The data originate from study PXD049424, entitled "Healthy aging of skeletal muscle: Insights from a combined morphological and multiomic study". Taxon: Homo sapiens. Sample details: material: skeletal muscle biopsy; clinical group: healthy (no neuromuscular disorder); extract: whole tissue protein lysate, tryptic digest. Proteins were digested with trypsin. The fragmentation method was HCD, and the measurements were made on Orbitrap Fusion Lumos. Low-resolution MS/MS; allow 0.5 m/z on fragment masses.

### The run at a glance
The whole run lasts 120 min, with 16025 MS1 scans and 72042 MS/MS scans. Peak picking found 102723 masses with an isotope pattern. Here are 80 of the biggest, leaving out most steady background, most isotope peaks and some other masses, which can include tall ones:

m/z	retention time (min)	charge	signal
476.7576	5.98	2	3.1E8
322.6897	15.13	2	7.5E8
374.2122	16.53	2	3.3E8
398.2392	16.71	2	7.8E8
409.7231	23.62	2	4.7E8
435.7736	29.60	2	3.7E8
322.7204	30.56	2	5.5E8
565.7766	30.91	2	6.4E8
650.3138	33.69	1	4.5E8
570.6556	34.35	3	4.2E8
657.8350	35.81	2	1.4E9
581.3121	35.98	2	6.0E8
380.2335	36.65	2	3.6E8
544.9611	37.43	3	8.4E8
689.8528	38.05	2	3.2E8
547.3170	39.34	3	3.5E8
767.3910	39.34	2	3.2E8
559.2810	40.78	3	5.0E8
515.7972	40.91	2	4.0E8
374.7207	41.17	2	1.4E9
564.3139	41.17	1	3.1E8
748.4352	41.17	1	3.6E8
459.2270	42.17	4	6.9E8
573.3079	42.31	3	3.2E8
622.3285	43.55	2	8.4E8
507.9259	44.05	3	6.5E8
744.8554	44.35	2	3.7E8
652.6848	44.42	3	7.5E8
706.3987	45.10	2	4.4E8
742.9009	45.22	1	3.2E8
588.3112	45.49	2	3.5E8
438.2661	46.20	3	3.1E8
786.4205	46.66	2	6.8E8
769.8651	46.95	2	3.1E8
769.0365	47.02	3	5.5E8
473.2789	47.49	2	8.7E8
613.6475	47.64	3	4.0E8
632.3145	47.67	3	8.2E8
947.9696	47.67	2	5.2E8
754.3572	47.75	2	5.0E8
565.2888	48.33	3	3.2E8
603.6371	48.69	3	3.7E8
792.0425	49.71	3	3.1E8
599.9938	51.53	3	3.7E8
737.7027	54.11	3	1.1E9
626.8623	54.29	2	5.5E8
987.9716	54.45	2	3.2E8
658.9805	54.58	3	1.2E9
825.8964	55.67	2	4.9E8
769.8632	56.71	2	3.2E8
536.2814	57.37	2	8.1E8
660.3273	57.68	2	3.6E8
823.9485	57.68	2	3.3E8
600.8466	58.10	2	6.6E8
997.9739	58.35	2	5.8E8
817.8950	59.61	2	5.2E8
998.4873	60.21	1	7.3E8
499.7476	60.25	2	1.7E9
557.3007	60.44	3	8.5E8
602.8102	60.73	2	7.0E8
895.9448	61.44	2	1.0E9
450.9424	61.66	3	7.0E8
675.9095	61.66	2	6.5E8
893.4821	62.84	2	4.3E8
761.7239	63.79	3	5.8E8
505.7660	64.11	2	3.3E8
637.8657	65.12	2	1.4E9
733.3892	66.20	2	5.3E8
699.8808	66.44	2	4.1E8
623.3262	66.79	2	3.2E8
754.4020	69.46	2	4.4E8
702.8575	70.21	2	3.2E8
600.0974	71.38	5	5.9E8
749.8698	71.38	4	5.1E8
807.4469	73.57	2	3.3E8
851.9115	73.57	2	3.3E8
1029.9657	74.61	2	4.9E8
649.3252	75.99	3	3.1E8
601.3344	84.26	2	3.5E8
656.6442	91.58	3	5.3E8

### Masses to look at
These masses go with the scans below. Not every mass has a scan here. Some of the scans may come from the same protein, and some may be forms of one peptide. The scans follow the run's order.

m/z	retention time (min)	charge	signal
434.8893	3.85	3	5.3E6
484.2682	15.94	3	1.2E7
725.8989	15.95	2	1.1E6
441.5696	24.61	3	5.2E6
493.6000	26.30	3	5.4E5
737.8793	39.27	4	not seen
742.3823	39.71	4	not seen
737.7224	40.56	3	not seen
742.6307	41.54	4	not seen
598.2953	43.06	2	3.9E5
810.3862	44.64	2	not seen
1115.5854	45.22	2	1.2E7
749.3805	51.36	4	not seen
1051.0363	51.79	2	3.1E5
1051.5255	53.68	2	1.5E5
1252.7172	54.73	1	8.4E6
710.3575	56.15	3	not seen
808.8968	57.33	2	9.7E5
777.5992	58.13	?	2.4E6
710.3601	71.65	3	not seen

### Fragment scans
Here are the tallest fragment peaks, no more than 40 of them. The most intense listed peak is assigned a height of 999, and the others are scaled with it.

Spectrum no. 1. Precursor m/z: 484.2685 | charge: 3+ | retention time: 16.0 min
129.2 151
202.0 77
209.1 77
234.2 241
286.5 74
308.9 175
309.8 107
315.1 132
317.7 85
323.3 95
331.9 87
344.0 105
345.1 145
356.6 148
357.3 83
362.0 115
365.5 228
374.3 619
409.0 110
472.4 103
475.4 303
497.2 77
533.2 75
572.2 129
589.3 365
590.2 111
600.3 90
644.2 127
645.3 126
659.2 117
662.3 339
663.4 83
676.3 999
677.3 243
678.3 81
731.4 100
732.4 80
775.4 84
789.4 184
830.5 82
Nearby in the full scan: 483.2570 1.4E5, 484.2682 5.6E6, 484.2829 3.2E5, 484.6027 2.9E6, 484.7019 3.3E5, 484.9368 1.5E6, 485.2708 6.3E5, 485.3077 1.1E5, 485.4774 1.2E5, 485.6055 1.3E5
Rank 1: KKEFEISNLQSK
Confidence: confident
From: Myosin-2 (MYH2, Q9UKX2)
Ions assigned:
129.2 151 b2(2+) or y1-H2O
202.0 77 none
209.1 77 none
234.2 241 y2
286.5 74 none
308.9 175 none
309.8 107 none
315.1 132 none
317.7 85 none
323.3 95 none
331.9 87 b5(2+)
344.0 105 none
345.1 145 y3-NH3
356.6 148 none
357.3 83 none
362.0 115 y3
365.5 228 none
374.3 619 none
409.0 110 none
472.4 103 none
475.4 303 y4
497.2 77 none
533.2 75 none
572.2 129 y5-NH3
589.3 365 y5
590.2 111 y5 M+1
600.3 90 b10-H2O(2+)
644.2 127 none
645.3 126 none
659.2 117 none
662.3 339 b5
663.4 83 b5 M+1
676.3 999 y6
677.3 243 y6 M+1
678.3 81 none
731.4 100 none
732.4 80 none
775.4 84 b6
789.4 184 y7
830.5 82 none

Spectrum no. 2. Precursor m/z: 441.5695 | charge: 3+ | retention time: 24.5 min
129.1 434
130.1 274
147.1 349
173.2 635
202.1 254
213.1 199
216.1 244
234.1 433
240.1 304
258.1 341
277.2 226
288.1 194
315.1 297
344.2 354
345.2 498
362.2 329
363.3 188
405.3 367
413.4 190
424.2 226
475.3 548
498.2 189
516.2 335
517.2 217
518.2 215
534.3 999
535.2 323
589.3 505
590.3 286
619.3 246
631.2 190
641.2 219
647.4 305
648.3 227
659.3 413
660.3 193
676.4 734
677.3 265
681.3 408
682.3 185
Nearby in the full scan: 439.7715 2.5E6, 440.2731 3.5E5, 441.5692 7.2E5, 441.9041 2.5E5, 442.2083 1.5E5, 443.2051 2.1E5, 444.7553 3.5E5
Against scan 1, this peptide measures about 128.10 Da lighter. The peaks in common include scan 1's y2, y3, y4 and y6. Shifted by that mass: scan 1's b5 to 534.3 (b4 here), b6 to 647.4 (b5 here).
Rank 1: KEFEISNLQSK
Confidence: confident
From: Myosin-2 (MYH2, Q9UKX2)
Ions assigned:
129.1 434 y1-H2O
130.1 274 none
147.1 349 y1
173.2 635 none
202.1 254 none
213.1 199 none
216.1 244 y2-H2O
234.1 433 y2
240.1 304 b2-H2O
258.1 341 b2
277.2 226 none
288.1 194 none
315.1 297 none
344.2 354 none
345.2 498 none
362.2 329 y3
363.3 188 none
405.3 367 b3
413.4 190 none
424.2 226 none
475.3 548 y4
498.2 189 none
516.2 335 b4-H2O
517.2 217 none
518.2 215 none
534.3 999 b4
535.2 323 b4 M+1
589.3 505 y5 or b10(2+)
590.3 286 none
619.3 246 none
631.2 190 none
641.2 219 none
647.4 305 b5
648.3 227 none
659.3 413 none
660.3 193 none
676.4 734 y6
677.3 265 y6 M+1
681.3 408 none
682.3 185 none

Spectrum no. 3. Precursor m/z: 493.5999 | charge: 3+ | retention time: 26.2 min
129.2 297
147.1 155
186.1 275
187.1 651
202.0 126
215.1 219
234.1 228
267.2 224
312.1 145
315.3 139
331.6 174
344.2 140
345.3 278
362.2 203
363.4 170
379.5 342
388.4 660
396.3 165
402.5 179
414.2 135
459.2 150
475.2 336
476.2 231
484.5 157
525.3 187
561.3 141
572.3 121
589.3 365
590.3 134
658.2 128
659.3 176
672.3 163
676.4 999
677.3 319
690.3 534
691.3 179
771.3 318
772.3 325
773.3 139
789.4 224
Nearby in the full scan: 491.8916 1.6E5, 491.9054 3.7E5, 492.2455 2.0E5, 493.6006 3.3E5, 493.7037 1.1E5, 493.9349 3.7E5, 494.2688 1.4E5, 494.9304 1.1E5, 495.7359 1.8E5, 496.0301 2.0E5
Rank 1: K[Formyl]KEFEISNLQSK
Confidence: possible
Also possible: KK[Formyl]EFEISNLQSK [unlikely]; [Formyl]-KKEFEISNLQSK [unlikely]
Same sequence; the site is what is uncertain.
From: Myosin-2 (MYH2, Q9UKX2)
Ions assigned under the best match:
129.2 297 a1 or y1-H2O
147.1 155 y1
186.1 275 none
187.1 651 none
202.0 126 none
215.1 219 none
234.1 228 y2
267.2 224 b2-H2O
312.1 145 none
315.3 139 none
331.6 174 none
344.2 140 y3-H2O
345.3 278 none
362.2 203 y3
363.4 170 none
379.5 342 none
388.4 660 none
396.3 165 b3-H2O
402.5 179 b6(2+)
414.2 135 b3
459.2 150 none
475.2 336 y4
476.2 231 none
484.5 157 none
525.3 187 none
561.3 141 b4
572.3 121 y5-NH3
589.3 365 y5
590.3 134 y5 M+1
658.2 128 none
659.3 176 y6-NH3
672.3 163 b5-H2O
676.4 999 y6
677.3 319 y6 M+1
690.3 534 b5
691.3 179 b5 M+1
771.3 318 none
772.3 325 none
773.3 139 none
789.4 224 y7

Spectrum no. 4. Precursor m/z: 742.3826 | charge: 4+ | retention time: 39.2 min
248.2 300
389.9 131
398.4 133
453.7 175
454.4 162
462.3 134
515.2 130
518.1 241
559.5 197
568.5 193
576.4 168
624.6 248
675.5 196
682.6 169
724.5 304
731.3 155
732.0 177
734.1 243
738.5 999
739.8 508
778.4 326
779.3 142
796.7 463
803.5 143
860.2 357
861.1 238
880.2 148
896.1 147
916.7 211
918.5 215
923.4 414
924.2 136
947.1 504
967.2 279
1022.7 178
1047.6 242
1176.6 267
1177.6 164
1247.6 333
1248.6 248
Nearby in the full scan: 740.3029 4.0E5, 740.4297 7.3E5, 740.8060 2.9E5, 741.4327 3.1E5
Rank 1: KALQEAHQQTLDDLQAEEDKVNTLTK
Confidence: confident
From: Myosin-2 (MYH2, Q9UKX2) (or a close relative)
Ions assigned:
248.2 300 y2
389.9 131 b7(2+)
398.4 133 none
453.7 175 b8(2+)
454.4 162 none
462.3 134 y4
515.2 130 none
518.1 241 b9(2+)
559.5 197 none
568.5 193 none
576.4 168 y5
624.6 248 none
675.5 196 y6
682.6 169 b12(2+)
724.5 304 none
731.3 155 none
732.0 177 none
734.1 243 none
738.5 999 none
739.8 508 b13(2+)
778.4 326 b7
779.3 142 b7 M+1
796.7 463 b14(2+)
803.5 143 y7
860.2 357 y15(2+)
861.1 238 none
880.2 148 none
896.1 147 b16(2+)
916.7 211 y16(2+)
918.5 215 y8
923.4 414 y24(3+)
924.2 136 none
947.1 504 y25(3+)
967.2 279 y17(2+)
1022.7 178 none
1047.6 242 y9
1176.6 267 y10
1177.6 164 y10 M+1
1247.6 333 y11
1248.6 248 none

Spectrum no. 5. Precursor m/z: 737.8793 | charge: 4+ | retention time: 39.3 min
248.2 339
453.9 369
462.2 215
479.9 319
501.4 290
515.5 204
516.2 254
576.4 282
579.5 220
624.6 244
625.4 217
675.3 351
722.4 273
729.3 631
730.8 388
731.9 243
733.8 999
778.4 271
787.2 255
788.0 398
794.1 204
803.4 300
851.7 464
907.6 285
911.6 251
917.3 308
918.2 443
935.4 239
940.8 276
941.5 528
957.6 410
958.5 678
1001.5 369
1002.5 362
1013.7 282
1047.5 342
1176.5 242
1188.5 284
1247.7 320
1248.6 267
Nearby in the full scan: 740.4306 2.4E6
Rank 1: KALQEAHQQTLDD[Dehydrated]LQAEEDKVNTLTK
Confidence: possible
Also possible: KALQEAHQQTLD[Dehydrated]DLQAEEDKVNTLTK [possible]
Same sequence; the site is what is uncertain.
From: Myosin-2 (MYH2, Q9UKX2) (or a close relative)
Ions assigned under the best match:
248.2 339 y2
453.9 369 b8(2+)
462.2 215 y4
479.9 319 none
501.4 290 none
515.5 204 none
516.2 254 none
576.4 282 y5
579.5 220 none
624.6 244 y11(2+) or b11(2+)
625.4 217 none
675.3 351 y6
722.4 273 none
729.3 631 none
730.8 388 b13(2+)
731.9 243 none
733.8 999 none
778.4 271 b7
787.2 255 b14(2+)
788.0 398 none
794.1 204 none
803.4 300 y7
851.7 464 b15(2+)
907.6 285 y16(2+)
911.6 251 none
917.3 308 y24(3+)
918.2 443 y8
935.4 239 none
940.8 276 y25(3+)
941.5 528 none
957.6 410 none
958.5 678 none
1001.5 369 none
1002.5 362 none
1013.7 282 none
1047.5 342 y9
1176.5 242 y10
1188.5 284 none
1247.7 320 y11
1248.6 267 none

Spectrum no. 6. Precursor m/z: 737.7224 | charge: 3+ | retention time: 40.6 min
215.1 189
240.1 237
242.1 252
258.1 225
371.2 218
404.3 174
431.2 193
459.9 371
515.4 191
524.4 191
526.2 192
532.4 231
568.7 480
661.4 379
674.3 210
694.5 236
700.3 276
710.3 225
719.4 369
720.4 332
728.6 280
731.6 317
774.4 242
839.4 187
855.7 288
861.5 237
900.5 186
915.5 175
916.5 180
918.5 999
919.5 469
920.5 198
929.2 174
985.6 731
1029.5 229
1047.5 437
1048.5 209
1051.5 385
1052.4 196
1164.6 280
Rank 1: IKLEQQVD[Dehydrated]DLEGSLEQEKK
Confidence: possible
Also possible: IKLEQQVDD[Dehydrated]LEGSLEQEKK [possible]
Same sequence; the site is what is uncertain.
From: Myosin-2 (MYH2, Q9UKX2) (or a close relative)
Ions assigned under the best match:
215.1 189 none
240.1 237 none
242.1 252 b2
258.1 225 none
371.2 218 b6(2+)
404.3 174 y3
431.2 193 y7(2+)
459.9 371 y8(2+)
515.4 191 y9-H2O(2+) or y4-NH3
524.4 191 y9(2+)
526.2 192 b9(2+)
532.4 231 y4
568.7 480 none
661.4 379 y5
674.3 210 none
694.5 236 none
700.3 276 y18(3+)
710.3 225 b13-H2O(2+)
719.4 369 b13(2+)
720.4 332 none
728.6 280 none
731.6 317 precursor-H2O(3+)
774.4 242 y6
839.4 187 b7
855.7 288 none
861.5 237 y7
900.5 186 y8-H2O
915.5 175 none
916.5 180 none
918.5 999 y8
919.5 469 y8 M+1
920.5 198 none
929.2 174 y16(2+)
985.6 731 y17(2+)
1029.5 229 y9-H2O
1047.5 437 y9
1048.5 209 y9 M+1
1051.5 385 b9
1052.4 196 b9 M+1
1164.6 280 b10

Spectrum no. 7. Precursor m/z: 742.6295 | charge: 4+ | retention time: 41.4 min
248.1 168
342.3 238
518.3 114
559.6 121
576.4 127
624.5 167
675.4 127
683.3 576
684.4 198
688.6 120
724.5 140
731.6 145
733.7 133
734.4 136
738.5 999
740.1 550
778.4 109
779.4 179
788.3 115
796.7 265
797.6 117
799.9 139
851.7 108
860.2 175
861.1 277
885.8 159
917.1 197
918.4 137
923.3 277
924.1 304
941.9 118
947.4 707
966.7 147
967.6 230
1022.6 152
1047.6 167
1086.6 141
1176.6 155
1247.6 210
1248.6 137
Rank 1: KALQEAHQQ[Deamidated]TLDDLQAEEDKVNTLTK
Confidence: unlikely
Also possible: KALQEAHQ[Deamidated]QTLDDLQAEEDKVNTLTK [unlikely]; KALQ[Deamidated]EAHQQTLDDLQAEEDKVNTLTK [unlikely]; KALQEAHQQTLDDLQ[Deamidated]AEEDKVNTLTK [unlikely]
Same sequence; the site is what is uncertain.
From: Myosin-2 (MYH2, Q9UKX2) (or a close relative)
Ions assigned under the best match:
248.1 168 y2
342.3 238 none
518.3 114 b9(2+)
559.6 121 none
576.4 127 y5
624.5 167 y11(2+) or b6-NH3
675.4 127 y6
683.3 576 b12(2+)
684.4 198 none
688.6 120 none
724.5 140 none
731.6 145 b13-H2O(2+)
733.7 133 none
734.4 136 none
738.5 999 precursor-H2O(4+)
740.1 550 b13(2+)
778.4 109 b7
779.4 179 none
788.3 115 none
796.7 265 none
797.6 117 none
799.9 139 none
851.7 108 none
860.2 175 y15(2+)
861.1 277 b15(2+)
885.8 159 none
917.1 197 none
918.4 137 y8
923.3 277 none
924.1 304 none
941.9 118 none
947.4 707 y25(3+)
966.7 147 none
967.6 230 none
1022.6 152 y18-H2O(2+)
1047.6 167 y9
1086.6 141 y19-H2O(2+)
1176.6 155 y10
1247.6 210 y11
1248.6 137 y11 M+1

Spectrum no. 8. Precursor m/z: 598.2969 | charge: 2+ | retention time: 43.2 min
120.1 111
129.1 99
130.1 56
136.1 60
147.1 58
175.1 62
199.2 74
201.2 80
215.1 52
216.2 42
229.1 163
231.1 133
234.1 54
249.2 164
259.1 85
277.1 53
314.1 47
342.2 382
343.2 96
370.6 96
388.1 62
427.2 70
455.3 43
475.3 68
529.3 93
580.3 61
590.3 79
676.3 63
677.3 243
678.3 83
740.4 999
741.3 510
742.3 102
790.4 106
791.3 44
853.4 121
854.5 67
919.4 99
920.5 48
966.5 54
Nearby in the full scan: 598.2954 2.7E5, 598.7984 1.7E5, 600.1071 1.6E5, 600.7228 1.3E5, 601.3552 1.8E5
Against scan 2, the neutral mass is about 127.11 Da lighter. The peaks in common include that scan's y1, y2 and y4.
Rank 1: EFEISN[Deamidated]LQSK
Confidence: probable
Also possible: EFEISNLQ[Deamidated]SK [unlikely]
Same sequence; the site is what is uncertain.
From: Myosin-2 (MYH2, Q9UKX2)
Ions assigned under the best match:
120.1 111 imm F
129.1 99 y1-H2O
130.1 56 none
136.1 60 none
147.1 58 y1
175.1 62 none
199.2 74 none
201.2 80 none
215.1 52 none
216.2 42 none
229.1 163 none
231.1 133 none
234.1 54 y2
249.2 164 a2
259.1 85 b2-H2O
277.1 53 b2
314.1 47 none
342.2 382 none
343.2 96 none
370.6 96 none
388.1 62 b3-H2O
427.2 70 none
455.3 43 none
475.3 68 y4
529.3 93 none
580.3 61 none
590.3 79 y5
676.3 63 none
677.3 243 y6
678.3 83 y6 M+1
740.4 999 none
741.3 510 none
742.3 102 none
790.4 106 y7
791.3 44 y7 M+1
853.4 121 none
854.5 67 none
919.4 99 y8
920.5 48 y8 M+1
966.5 54 none

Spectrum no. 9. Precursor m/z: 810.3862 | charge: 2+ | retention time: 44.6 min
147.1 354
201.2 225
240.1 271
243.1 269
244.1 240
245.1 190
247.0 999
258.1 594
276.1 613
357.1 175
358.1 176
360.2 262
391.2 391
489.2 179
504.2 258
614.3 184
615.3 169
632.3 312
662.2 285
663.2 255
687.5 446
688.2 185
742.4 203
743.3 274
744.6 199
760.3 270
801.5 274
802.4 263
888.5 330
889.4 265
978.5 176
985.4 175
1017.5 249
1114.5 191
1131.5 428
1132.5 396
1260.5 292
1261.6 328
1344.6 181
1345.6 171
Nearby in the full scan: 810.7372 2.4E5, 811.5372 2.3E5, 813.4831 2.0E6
Rank 1: MDIENEKQQLDEK
Confidence: confident
From: Myosin-2 (MYH2, Q9UKX2)
Ions assigned:
147.1 354 y1
201.2 225 none
240.1 271 none
243.1 269 none
244.1 240 none
245.1 190 none
247.0 999 b2
258.1 594 y2-H2O
276.1 613 y2
357.1 175 none
358.1 176 none
360.2 262 b3
391.2 391 y3
489.2 179 b4
504.2 258 y4
614.3 184 y5-H2O
615.3 169 none
632.3 312 y5
662.2 285 none
663.2 255 none
687.5 446 y11(2+)
688.2 185 none
742.4 203 y6-H2O
743.3 274 y6-NH3
744.6 199 none
760.3 270 y6
801.5 274 precursor-H2O(2+)
802.4 263 none
888.5 330 y7
889.4 265 none
978.5 176 none
985.4 175 none
1017.5 249 y8
1114.5 191 y9-NH3
1131.5 428 y9
1132.5 396 none
1260.5 292 y10
1261.6 328 none
1344.6 181 b11
1345.6 171 b11 M+1

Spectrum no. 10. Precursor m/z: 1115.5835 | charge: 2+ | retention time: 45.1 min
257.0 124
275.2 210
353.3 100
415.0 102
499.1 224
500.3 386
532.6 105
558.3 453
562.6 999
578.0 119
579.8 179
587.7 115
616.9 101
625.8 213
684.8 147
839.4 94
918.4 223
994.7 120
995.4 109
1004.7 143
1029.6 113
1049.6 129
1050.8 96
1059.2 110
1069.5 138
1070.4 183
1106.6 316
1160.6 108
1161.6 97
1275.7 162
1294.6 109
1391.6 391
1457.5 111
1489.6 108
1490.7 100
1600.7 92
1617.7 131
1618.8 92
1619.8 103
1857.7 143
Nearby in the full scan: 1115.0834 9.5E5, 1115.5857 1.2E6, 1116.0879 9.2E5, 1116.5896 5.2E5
Rank 1: IKLEQQVDDLEGSLEQEKK selected as M+1
Confidence: probable
From: Myosin-2 (MYH2, Q9UKX2) (or a close relative)
Ions assigned:
257.0 124 none
275.2 210 y2
353.3 100 none
415.0 102 none
499.1 224 none
500.3 386 none
532.6 105 none
558.3 453 none
562.6 999 none
578.0 119 none
579.8 179 none
587.7 115 none
616.9 101 none
625.8 213 none
684.8 147 b12(2+)
839.4 94 b7
918.4 223 y8
994.7 120 y17(2+)
995.4 109 none
1004.7 143 none
1029.6 113 none
1049.6 129 y18-H2O(2+)
1050.8 96 none
1059.2 110 none
1069.5 138 b9
1070.4 183 none
1106.6 316 none
1160.6 108 y10
1161.6 97 y10 M+1
1275.7 162 y11
1294.6 109 b11-NH3
1391.6 391 none
1457.5 111 none
1489.6 108 y13
1490.7 100 y13 M+1
1600.7 92 y14-NH3
1617.7 131 y14
1618.8 92 y14 M+1
1619.8 103 none
1857.7 143 none

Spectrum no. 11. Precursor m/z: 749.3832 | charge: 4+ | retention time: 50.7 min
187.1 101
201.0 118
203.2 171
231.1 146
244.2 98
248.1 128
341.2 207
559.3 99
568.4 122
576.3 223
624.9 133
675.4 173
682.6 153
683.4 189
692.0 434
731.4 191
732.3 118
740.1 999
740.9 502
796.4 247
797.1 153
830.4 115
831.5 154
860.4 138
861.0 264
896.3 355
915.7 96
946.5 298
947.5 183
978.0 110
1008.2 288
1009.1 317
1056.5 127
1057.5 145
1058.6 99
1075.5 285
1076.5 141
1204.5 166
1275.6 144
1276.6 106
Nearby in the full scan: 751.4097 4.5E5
Relative to scan 4, the neutral mass is about 28.00 Da heavier. The peaks in common include that scan's b12(2+), b13(2+), b14(2+), b16(2+), y2, y5 and y6. Shifted by that mass: that scan's y7 to 831.5, y8 to 946.5, y9 to 1075.5, y10 to 1204.5, y11 to 1275.6.
Rank 1: KALQEAHQQTLDDLQAEEDK[Formyl]VNTLTK
Confidence: probable
From: Myosin-2 (MYH2, Q9UKX2) (or a close relative)
Ions assigned:
187.1 101 none
201.0 118 none
203.2 171 none
231.1 146 y2-NH3
244.2 98 none
248.1 128 y2
341.2 207 none
559.3 99 y5-NH3 or b10-H2O(2+)
568.4 122 b10(2+)
576.3 223 y5
624.9 133 b11(2+)
675.4 173 y6
682.6 153 b12(2+)
683.4 189 none
692.0 434 none
731.4 191 none
732.3 118 none
740.1 999 b13(2+)
740.9 502 none
796.4 247 b14(2+)
797.1 153 none
830.4 115 none
831.5 154 y7
860.4 138 b15(2+)
861.0 264 none
896.3 355 b16(2+)
915.7 96 none
946.5 298 y8
947.5 183 y8 M+1
978.0 110 none
1008.2 288 none
1009.1 317 none
1056.5 127 none
1057.5 145 y9-H2O
1058.6 99 none
1075.5 285 y9
1076.5 141 y9 M+1
1204.5 166 y10
1275.6 144 y11
1276.6 106 y11 M+1

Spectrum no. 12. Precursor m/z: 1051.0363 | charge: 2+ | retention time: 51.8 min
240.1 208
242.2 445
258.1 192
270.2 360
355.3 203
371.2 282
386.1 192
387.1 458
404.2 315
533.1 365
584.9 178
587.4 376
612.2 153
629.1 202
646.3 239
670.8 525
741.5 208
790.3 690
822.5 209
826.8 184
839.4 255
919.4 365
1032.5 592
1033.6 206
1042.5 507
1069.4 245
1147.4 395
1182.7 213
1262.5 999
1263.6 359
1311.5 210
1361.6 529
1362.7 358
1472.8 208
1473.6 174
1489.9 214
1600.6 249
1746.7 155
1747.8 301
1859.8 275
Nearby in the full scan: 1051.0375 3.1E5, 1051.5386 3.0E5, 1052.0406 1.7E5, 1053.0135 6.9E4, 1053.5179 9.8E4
Rank 1: IKLEQQVDDLEGSLEQEK
Confidence: confident
From: Myosin-2 (MYH2, Q9UKX2) (or a close relative)
Ions assigned:
240.1 208 none
242.2 445 b2
258.1 192 y2-H2O
270.2 360 none
355.3 203 b3
371.2 282 none
386.1 192 y3-H2O
387.1 458 y3-NH3
404.2 315 y3
533.1 365 y4
584.9 178 none
587.4 376 none
612.2 153 b5
629.1 202 none
646.3 239 y5
670.8 525 none
741.5 208 none
790.3 690 y7
822.5 209 b7-NH3
826.8 184 none
839.4 255 b7
919.4 365 y8
1032.5 592 y9
1033.6 206 y9 M+1
1042.5 507 none
1069.4 245 b9
1147.4 395 y10
1182.7 213 b10
1262.5 999 y11
1263.6 359 y11 M+1
1311.5 210 b11
1361.6 529 y12
1362.7 358 y12 M+1
1472.8 208 none
1473.6 174 none
1489.9 214 none
1600.6 249 y14-NH3
1746.7 155 y15
1747.8 301 none
1859.8 275 y16

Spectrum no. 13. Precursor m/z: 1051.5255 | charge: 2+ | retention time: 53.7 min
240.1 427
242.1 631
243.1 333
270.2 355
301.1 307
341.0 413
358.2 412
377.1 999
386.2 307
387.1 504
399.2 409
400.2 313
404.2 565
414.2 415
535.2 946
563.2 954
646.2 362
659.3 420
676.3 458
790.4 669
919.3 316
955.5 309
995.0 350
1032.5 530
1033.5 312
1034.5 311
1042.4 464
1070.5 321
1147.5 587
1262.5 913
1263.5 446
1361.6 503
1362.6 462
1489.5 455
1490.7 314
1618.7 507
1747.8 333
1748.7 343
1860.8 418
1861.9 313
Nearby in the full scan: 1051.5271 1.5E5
Compared with scan 12, the neutral mass is about 0.98 Da heavier. Recurring here: that scan's y3, y5, y7, y8, y9, y10, y11 and y12.
Rank 1: IKLEQQ[Deamidated]VDDLEGSLEQEK
Confidence: likely
Also possible: IKLEQ[Deamidated]QVDDLEGSLEQEK [unlikely]
Same sequence; the site is what is uncertain.
From: Myosin-2 (MYH2, Q9UKX2) (or a close relative)
Ions assigned under the best match:
240.1 427 none
242.1 631 b2
243.1 333 none
270.2 355 none
301.1 307 none
341.0 413 none
358.2 412 none
377.1 999 none
386.2 307 none
387.1 504 none
399.2 409 none
400.2 313 none
404.2 565 y3
414.2 415 none
535.2 946 none
563.2 954 none
646.2 362 y5
659.3 420 none
676.3 458 none
790.4 669 y7
919.3 316 y8
955.5 309 b8
995.0 350 y17(2+)
1032.5 530 y9
1033.5 312 y9 M+1
1034.5 311 none
1042.4 464 precursor-H2O(2+)
1070.5 321 b9
1147.5 587 y10
1262.5 913 y11
1263.5 446 y11 M+1
1361.6 503 y12
1362.6 462 y12 M+1
1489.5 455 none
1490.7 314 y13
1618.7 507 y14
1747.8 333 y15
1748.7 343 y15 M+1
1860.8 418 y16
1861.9 313 y16 M+1

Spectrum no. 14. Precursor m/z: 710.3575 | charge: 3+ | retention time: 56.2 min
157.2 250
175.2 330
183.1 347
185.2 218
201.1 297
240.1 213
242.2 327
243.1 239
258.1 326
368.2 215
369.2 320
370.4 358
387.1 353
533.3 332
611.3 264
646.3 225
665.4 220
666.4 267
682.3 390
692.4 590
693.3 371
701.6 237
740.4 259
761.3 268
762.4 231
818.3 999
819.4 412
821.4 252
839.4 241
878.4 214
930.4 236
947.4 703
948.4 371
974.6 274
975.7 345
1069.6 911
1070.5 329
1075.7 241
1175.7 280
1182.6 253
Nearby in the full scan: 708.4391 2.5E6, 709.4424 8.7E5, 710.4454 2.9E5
Compared with scan 12, the neutral mass is about 27.99 Da heavier. The peaks in common include that scan's b2, b7, b9, b10, y4 and y5. Moved by the same mass: scan 12's y7 to 818.3, y8 to 947.4.
Rank 1: IKLEQQVDDLEGS[Formyl]LEQEK
Confidence: probable
From: Myosin-2 (MYH2, Q9UKX2) (or a close relative)
Ions assigned:
157.2 250 none
175.2 330 none
183.1 347 none
185.2 218 none
201.1 297 none
240.1 213 none
242.2 327 b2
243.1 239 none
258.1 326 none
368.2 215 none
369.2 320 none
370.4 358 none
387.1 353 none
533.3 332 y4
611.3 264 none
646.3 225 y5
665.4 220 none
666.4 267 none
682.3 390 none
692.4 590 none
693.3 371 none
701.6 237 none
740.4 259 b6
761.3 268 y6
762.4 231 none
818.3 999 y7
819.4 412 y7 M+1
821.4 252 b7-H2O
839.4 241 b7
878.4 214 none
930.4 236 y8-NH3
947.4 703 y8
948.4 371 y8 M+1
974.6 274 none
975.7 345 none
1069.6 911 b9
1070.5 329 b9 M+1
1075.7 241 none
1175.7 280 none
1182.6 253 b10

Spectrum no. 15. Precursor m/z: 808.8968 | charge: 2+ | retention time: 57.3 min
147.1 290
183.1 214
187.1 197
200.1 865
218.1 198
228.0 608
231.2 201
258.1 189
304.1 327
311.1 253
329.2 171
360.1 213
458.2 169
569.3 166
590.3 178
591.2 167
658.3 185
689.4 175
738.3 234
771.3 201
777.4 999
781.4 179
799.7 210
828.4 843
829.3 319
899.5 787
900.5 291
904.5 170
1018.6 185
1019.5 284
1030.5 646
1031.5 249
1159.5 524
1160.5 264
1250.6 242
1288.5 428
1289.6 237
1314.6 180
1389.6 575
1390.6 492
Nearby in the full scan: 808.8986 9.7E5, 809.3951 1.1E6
Rank 1: NLTEEMAGLD[Dehydrated]ETIAK
Confidence: possible
Also possible: NLTEEMAGLDET[Dehydrated]IAK [unlikely]; NLTEEMAGLDE[Dehydrated]TIAK [unlikely]
Same sequence; the site is what is uncertain.
From: Myosin-2 (MYH2, Q9UKX2) (or a close relative)
Ions assigned under the best match:
147.1 290 y1
183.1 214 none
187.1 197 none
200.1 865 a2
218.1 198 y2
228.0 608 b2
231.2 201 none
258.1 189 none
304.1 327 none
311.1 253 b3-H2O
329.2 171 b3
360.1 213 none
458.2 169 b4
569.3 166 b5-H2O
590.3 178 none
591.2 167 none
658.3 185 y6
689.4 175 none
738.3 234 none
771.3 201 y7 or b7-H2O
777.4 999 none
781.4 179 none
799.7 210 precursor-H2O(2+)
828.4 843 y8
829.3 319 y8 M+1
899.5 787 y9
900.5 291 y9 M+1
904.5 170 none
1018.6 185 none
1019.5 284 none
1030.5 646 y10
1031.5 249 y10 M+1
1159.5 524 y11
1160.5 264 y11 M+1
1250.6 242 none
1288.5 428 y12
1289.6 237 y12 M+1
1314.6 180 none
1389.6 575 y13
1390.6 492 y13 M+1

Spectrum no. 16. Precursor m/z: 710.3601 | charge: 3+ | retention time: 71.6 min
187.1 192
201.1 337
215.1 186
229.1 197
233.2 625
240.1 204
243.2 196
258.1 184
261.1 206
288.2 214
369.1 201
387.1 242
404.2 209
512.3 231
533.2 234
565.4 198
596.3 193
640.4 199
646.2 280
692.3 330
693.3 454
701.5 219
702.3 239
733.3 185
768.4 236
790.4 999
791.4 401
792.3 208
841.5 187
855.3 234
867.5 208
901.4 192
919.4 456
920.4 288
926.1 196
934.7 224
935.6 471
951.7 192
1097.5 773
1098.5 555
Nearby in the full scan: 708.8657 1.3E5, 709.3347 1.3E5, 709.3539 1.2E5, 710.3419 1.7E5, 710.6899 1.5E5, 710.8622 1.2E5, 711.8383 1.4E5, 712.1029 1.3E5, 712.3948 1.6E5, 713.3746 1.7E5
Compared with scan 12, this peptide measures about 28.00 Da heavier. The peaks in common include that scan's y3, y4, y5, y7 and y8. Moved by the same mass: that scan's b5 to 640.4, b7 to 867.5, b9 to 1097.5.
Rank 1: [Formyl]-IKLEQQVDDLEGSLEQEK
Confidence: probable
From: Myosin-2 (MYH2, Q9UKX2) (or a close relative)
Ions assigned:
187.1 192 none
201.1 337 none
215.1 186 none
229.1 197 none
233.2 625 none
240.1 204 none
243.2 196 none
258.1 184 y2-H2O
261.1 206 none
288.2 214 none
369.1 201 none
387.1 242 y3-NH3
404.2 209 y3
512.3 231 b4
533.2 234 y4
565.4 198 y10-H2O(2+)
596.3 193 none
640.4 199 b5
646.2 280 y5
692.3 330 none
693.3 454 none
701.5 219 none
702.3 239 none
733.3 185 y6
768.4 236 b6
790.4 999 y7
791.4 401 y7 M+1
792.3 208 none
841.5 187 none
855.3 234 none
867.5 208 b7
901.4 192 y8-H2O
919.4 456 y8
920.4 288 y8 M+1
926.1 196 none
934.7 224 none
935.6 471 none
951.7 192 none
1097.5 773 b9
1098.5 555 b9 M+1

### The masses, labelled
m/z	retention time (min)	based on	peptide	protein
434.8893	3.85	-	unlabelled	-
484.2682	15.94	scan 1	KKEFEISNLQSK	MYH2
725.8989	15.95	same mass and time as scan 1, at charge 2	KKEFEISNLQSK	MYH2
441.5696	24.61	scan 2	KEFEISNLQSK	MYH2
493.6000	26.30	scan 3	K[Formyl]KEFEISNLQSK (site uncertain)	MYH2
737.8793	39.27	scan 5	KALQEAHQQTLDD[Dehydrated]LQAEEDKVNTLTK (site uncertain)	MYH2 (or a close relative)
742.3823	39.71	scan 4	KALQEAHQQTLDDLQAEEDKVNTLTK	MYH2 (or a close relative)
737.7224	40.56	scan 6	IKLEQQVD[Dehydrated]DLEGSLEQEKK (site uncertain)	MYH2 (or a close relative)
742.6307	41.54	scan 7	KALQEAHQQ[Deamidated]TLDDLQAEEDKVNTLTK (site uncertain)	MYH2 (or a close relative)
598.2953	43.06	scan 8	EFEISN[Deamidated]LQSK (site uncertain)	MYH2
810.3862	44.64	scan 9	MDIENEKQQLDEK	MYH2
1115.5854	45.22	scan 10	IKLEQQVDDLEGSLEQEKK selected as M+1	MYH2 (or a close relative)
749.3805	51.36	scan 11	KALQEAHQQTLDDLQAEEDK[Formyl]VNTLTK	MYH2 (or a close relative)
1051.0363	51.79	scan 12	IKLEQQVDDLEGSLEQEK	MYH2 (or a close relative)
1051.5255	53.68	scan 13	IKLEQQ[Deamidated]VDDLEGSLEQEK (site uncertain)	MYH2 (or a close relative)
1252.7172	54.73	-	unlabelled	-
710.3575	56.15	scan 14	IKLEQQVDDLEGS[Formyl]LEQEK	MYH2 (or a close relative)
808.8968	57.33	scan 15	NLTEEMAGLD[Dehydrated]ETIAK (site uncertain)	MYH2 (or a close relative)
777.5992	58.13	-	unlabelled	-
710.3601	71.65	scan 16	[Formyl]-IKLEQQVDDLEGSLEQEK	MYH2 (or a close relative)

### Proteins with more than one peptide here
- Scans 1, 2, 3, 4, 5, 6, 7, 8, 9, 10, 11, 12, 13, 14, 15 and 16: 8 peptides of Myosin-2 (MYH2, Q9UKX2). These scans cover residues 983-997, 1003-1028, 1031-1049, 1073-1085 and 1088-1099 of its 1941 residues. 4 of the peptides could also come from a close relative.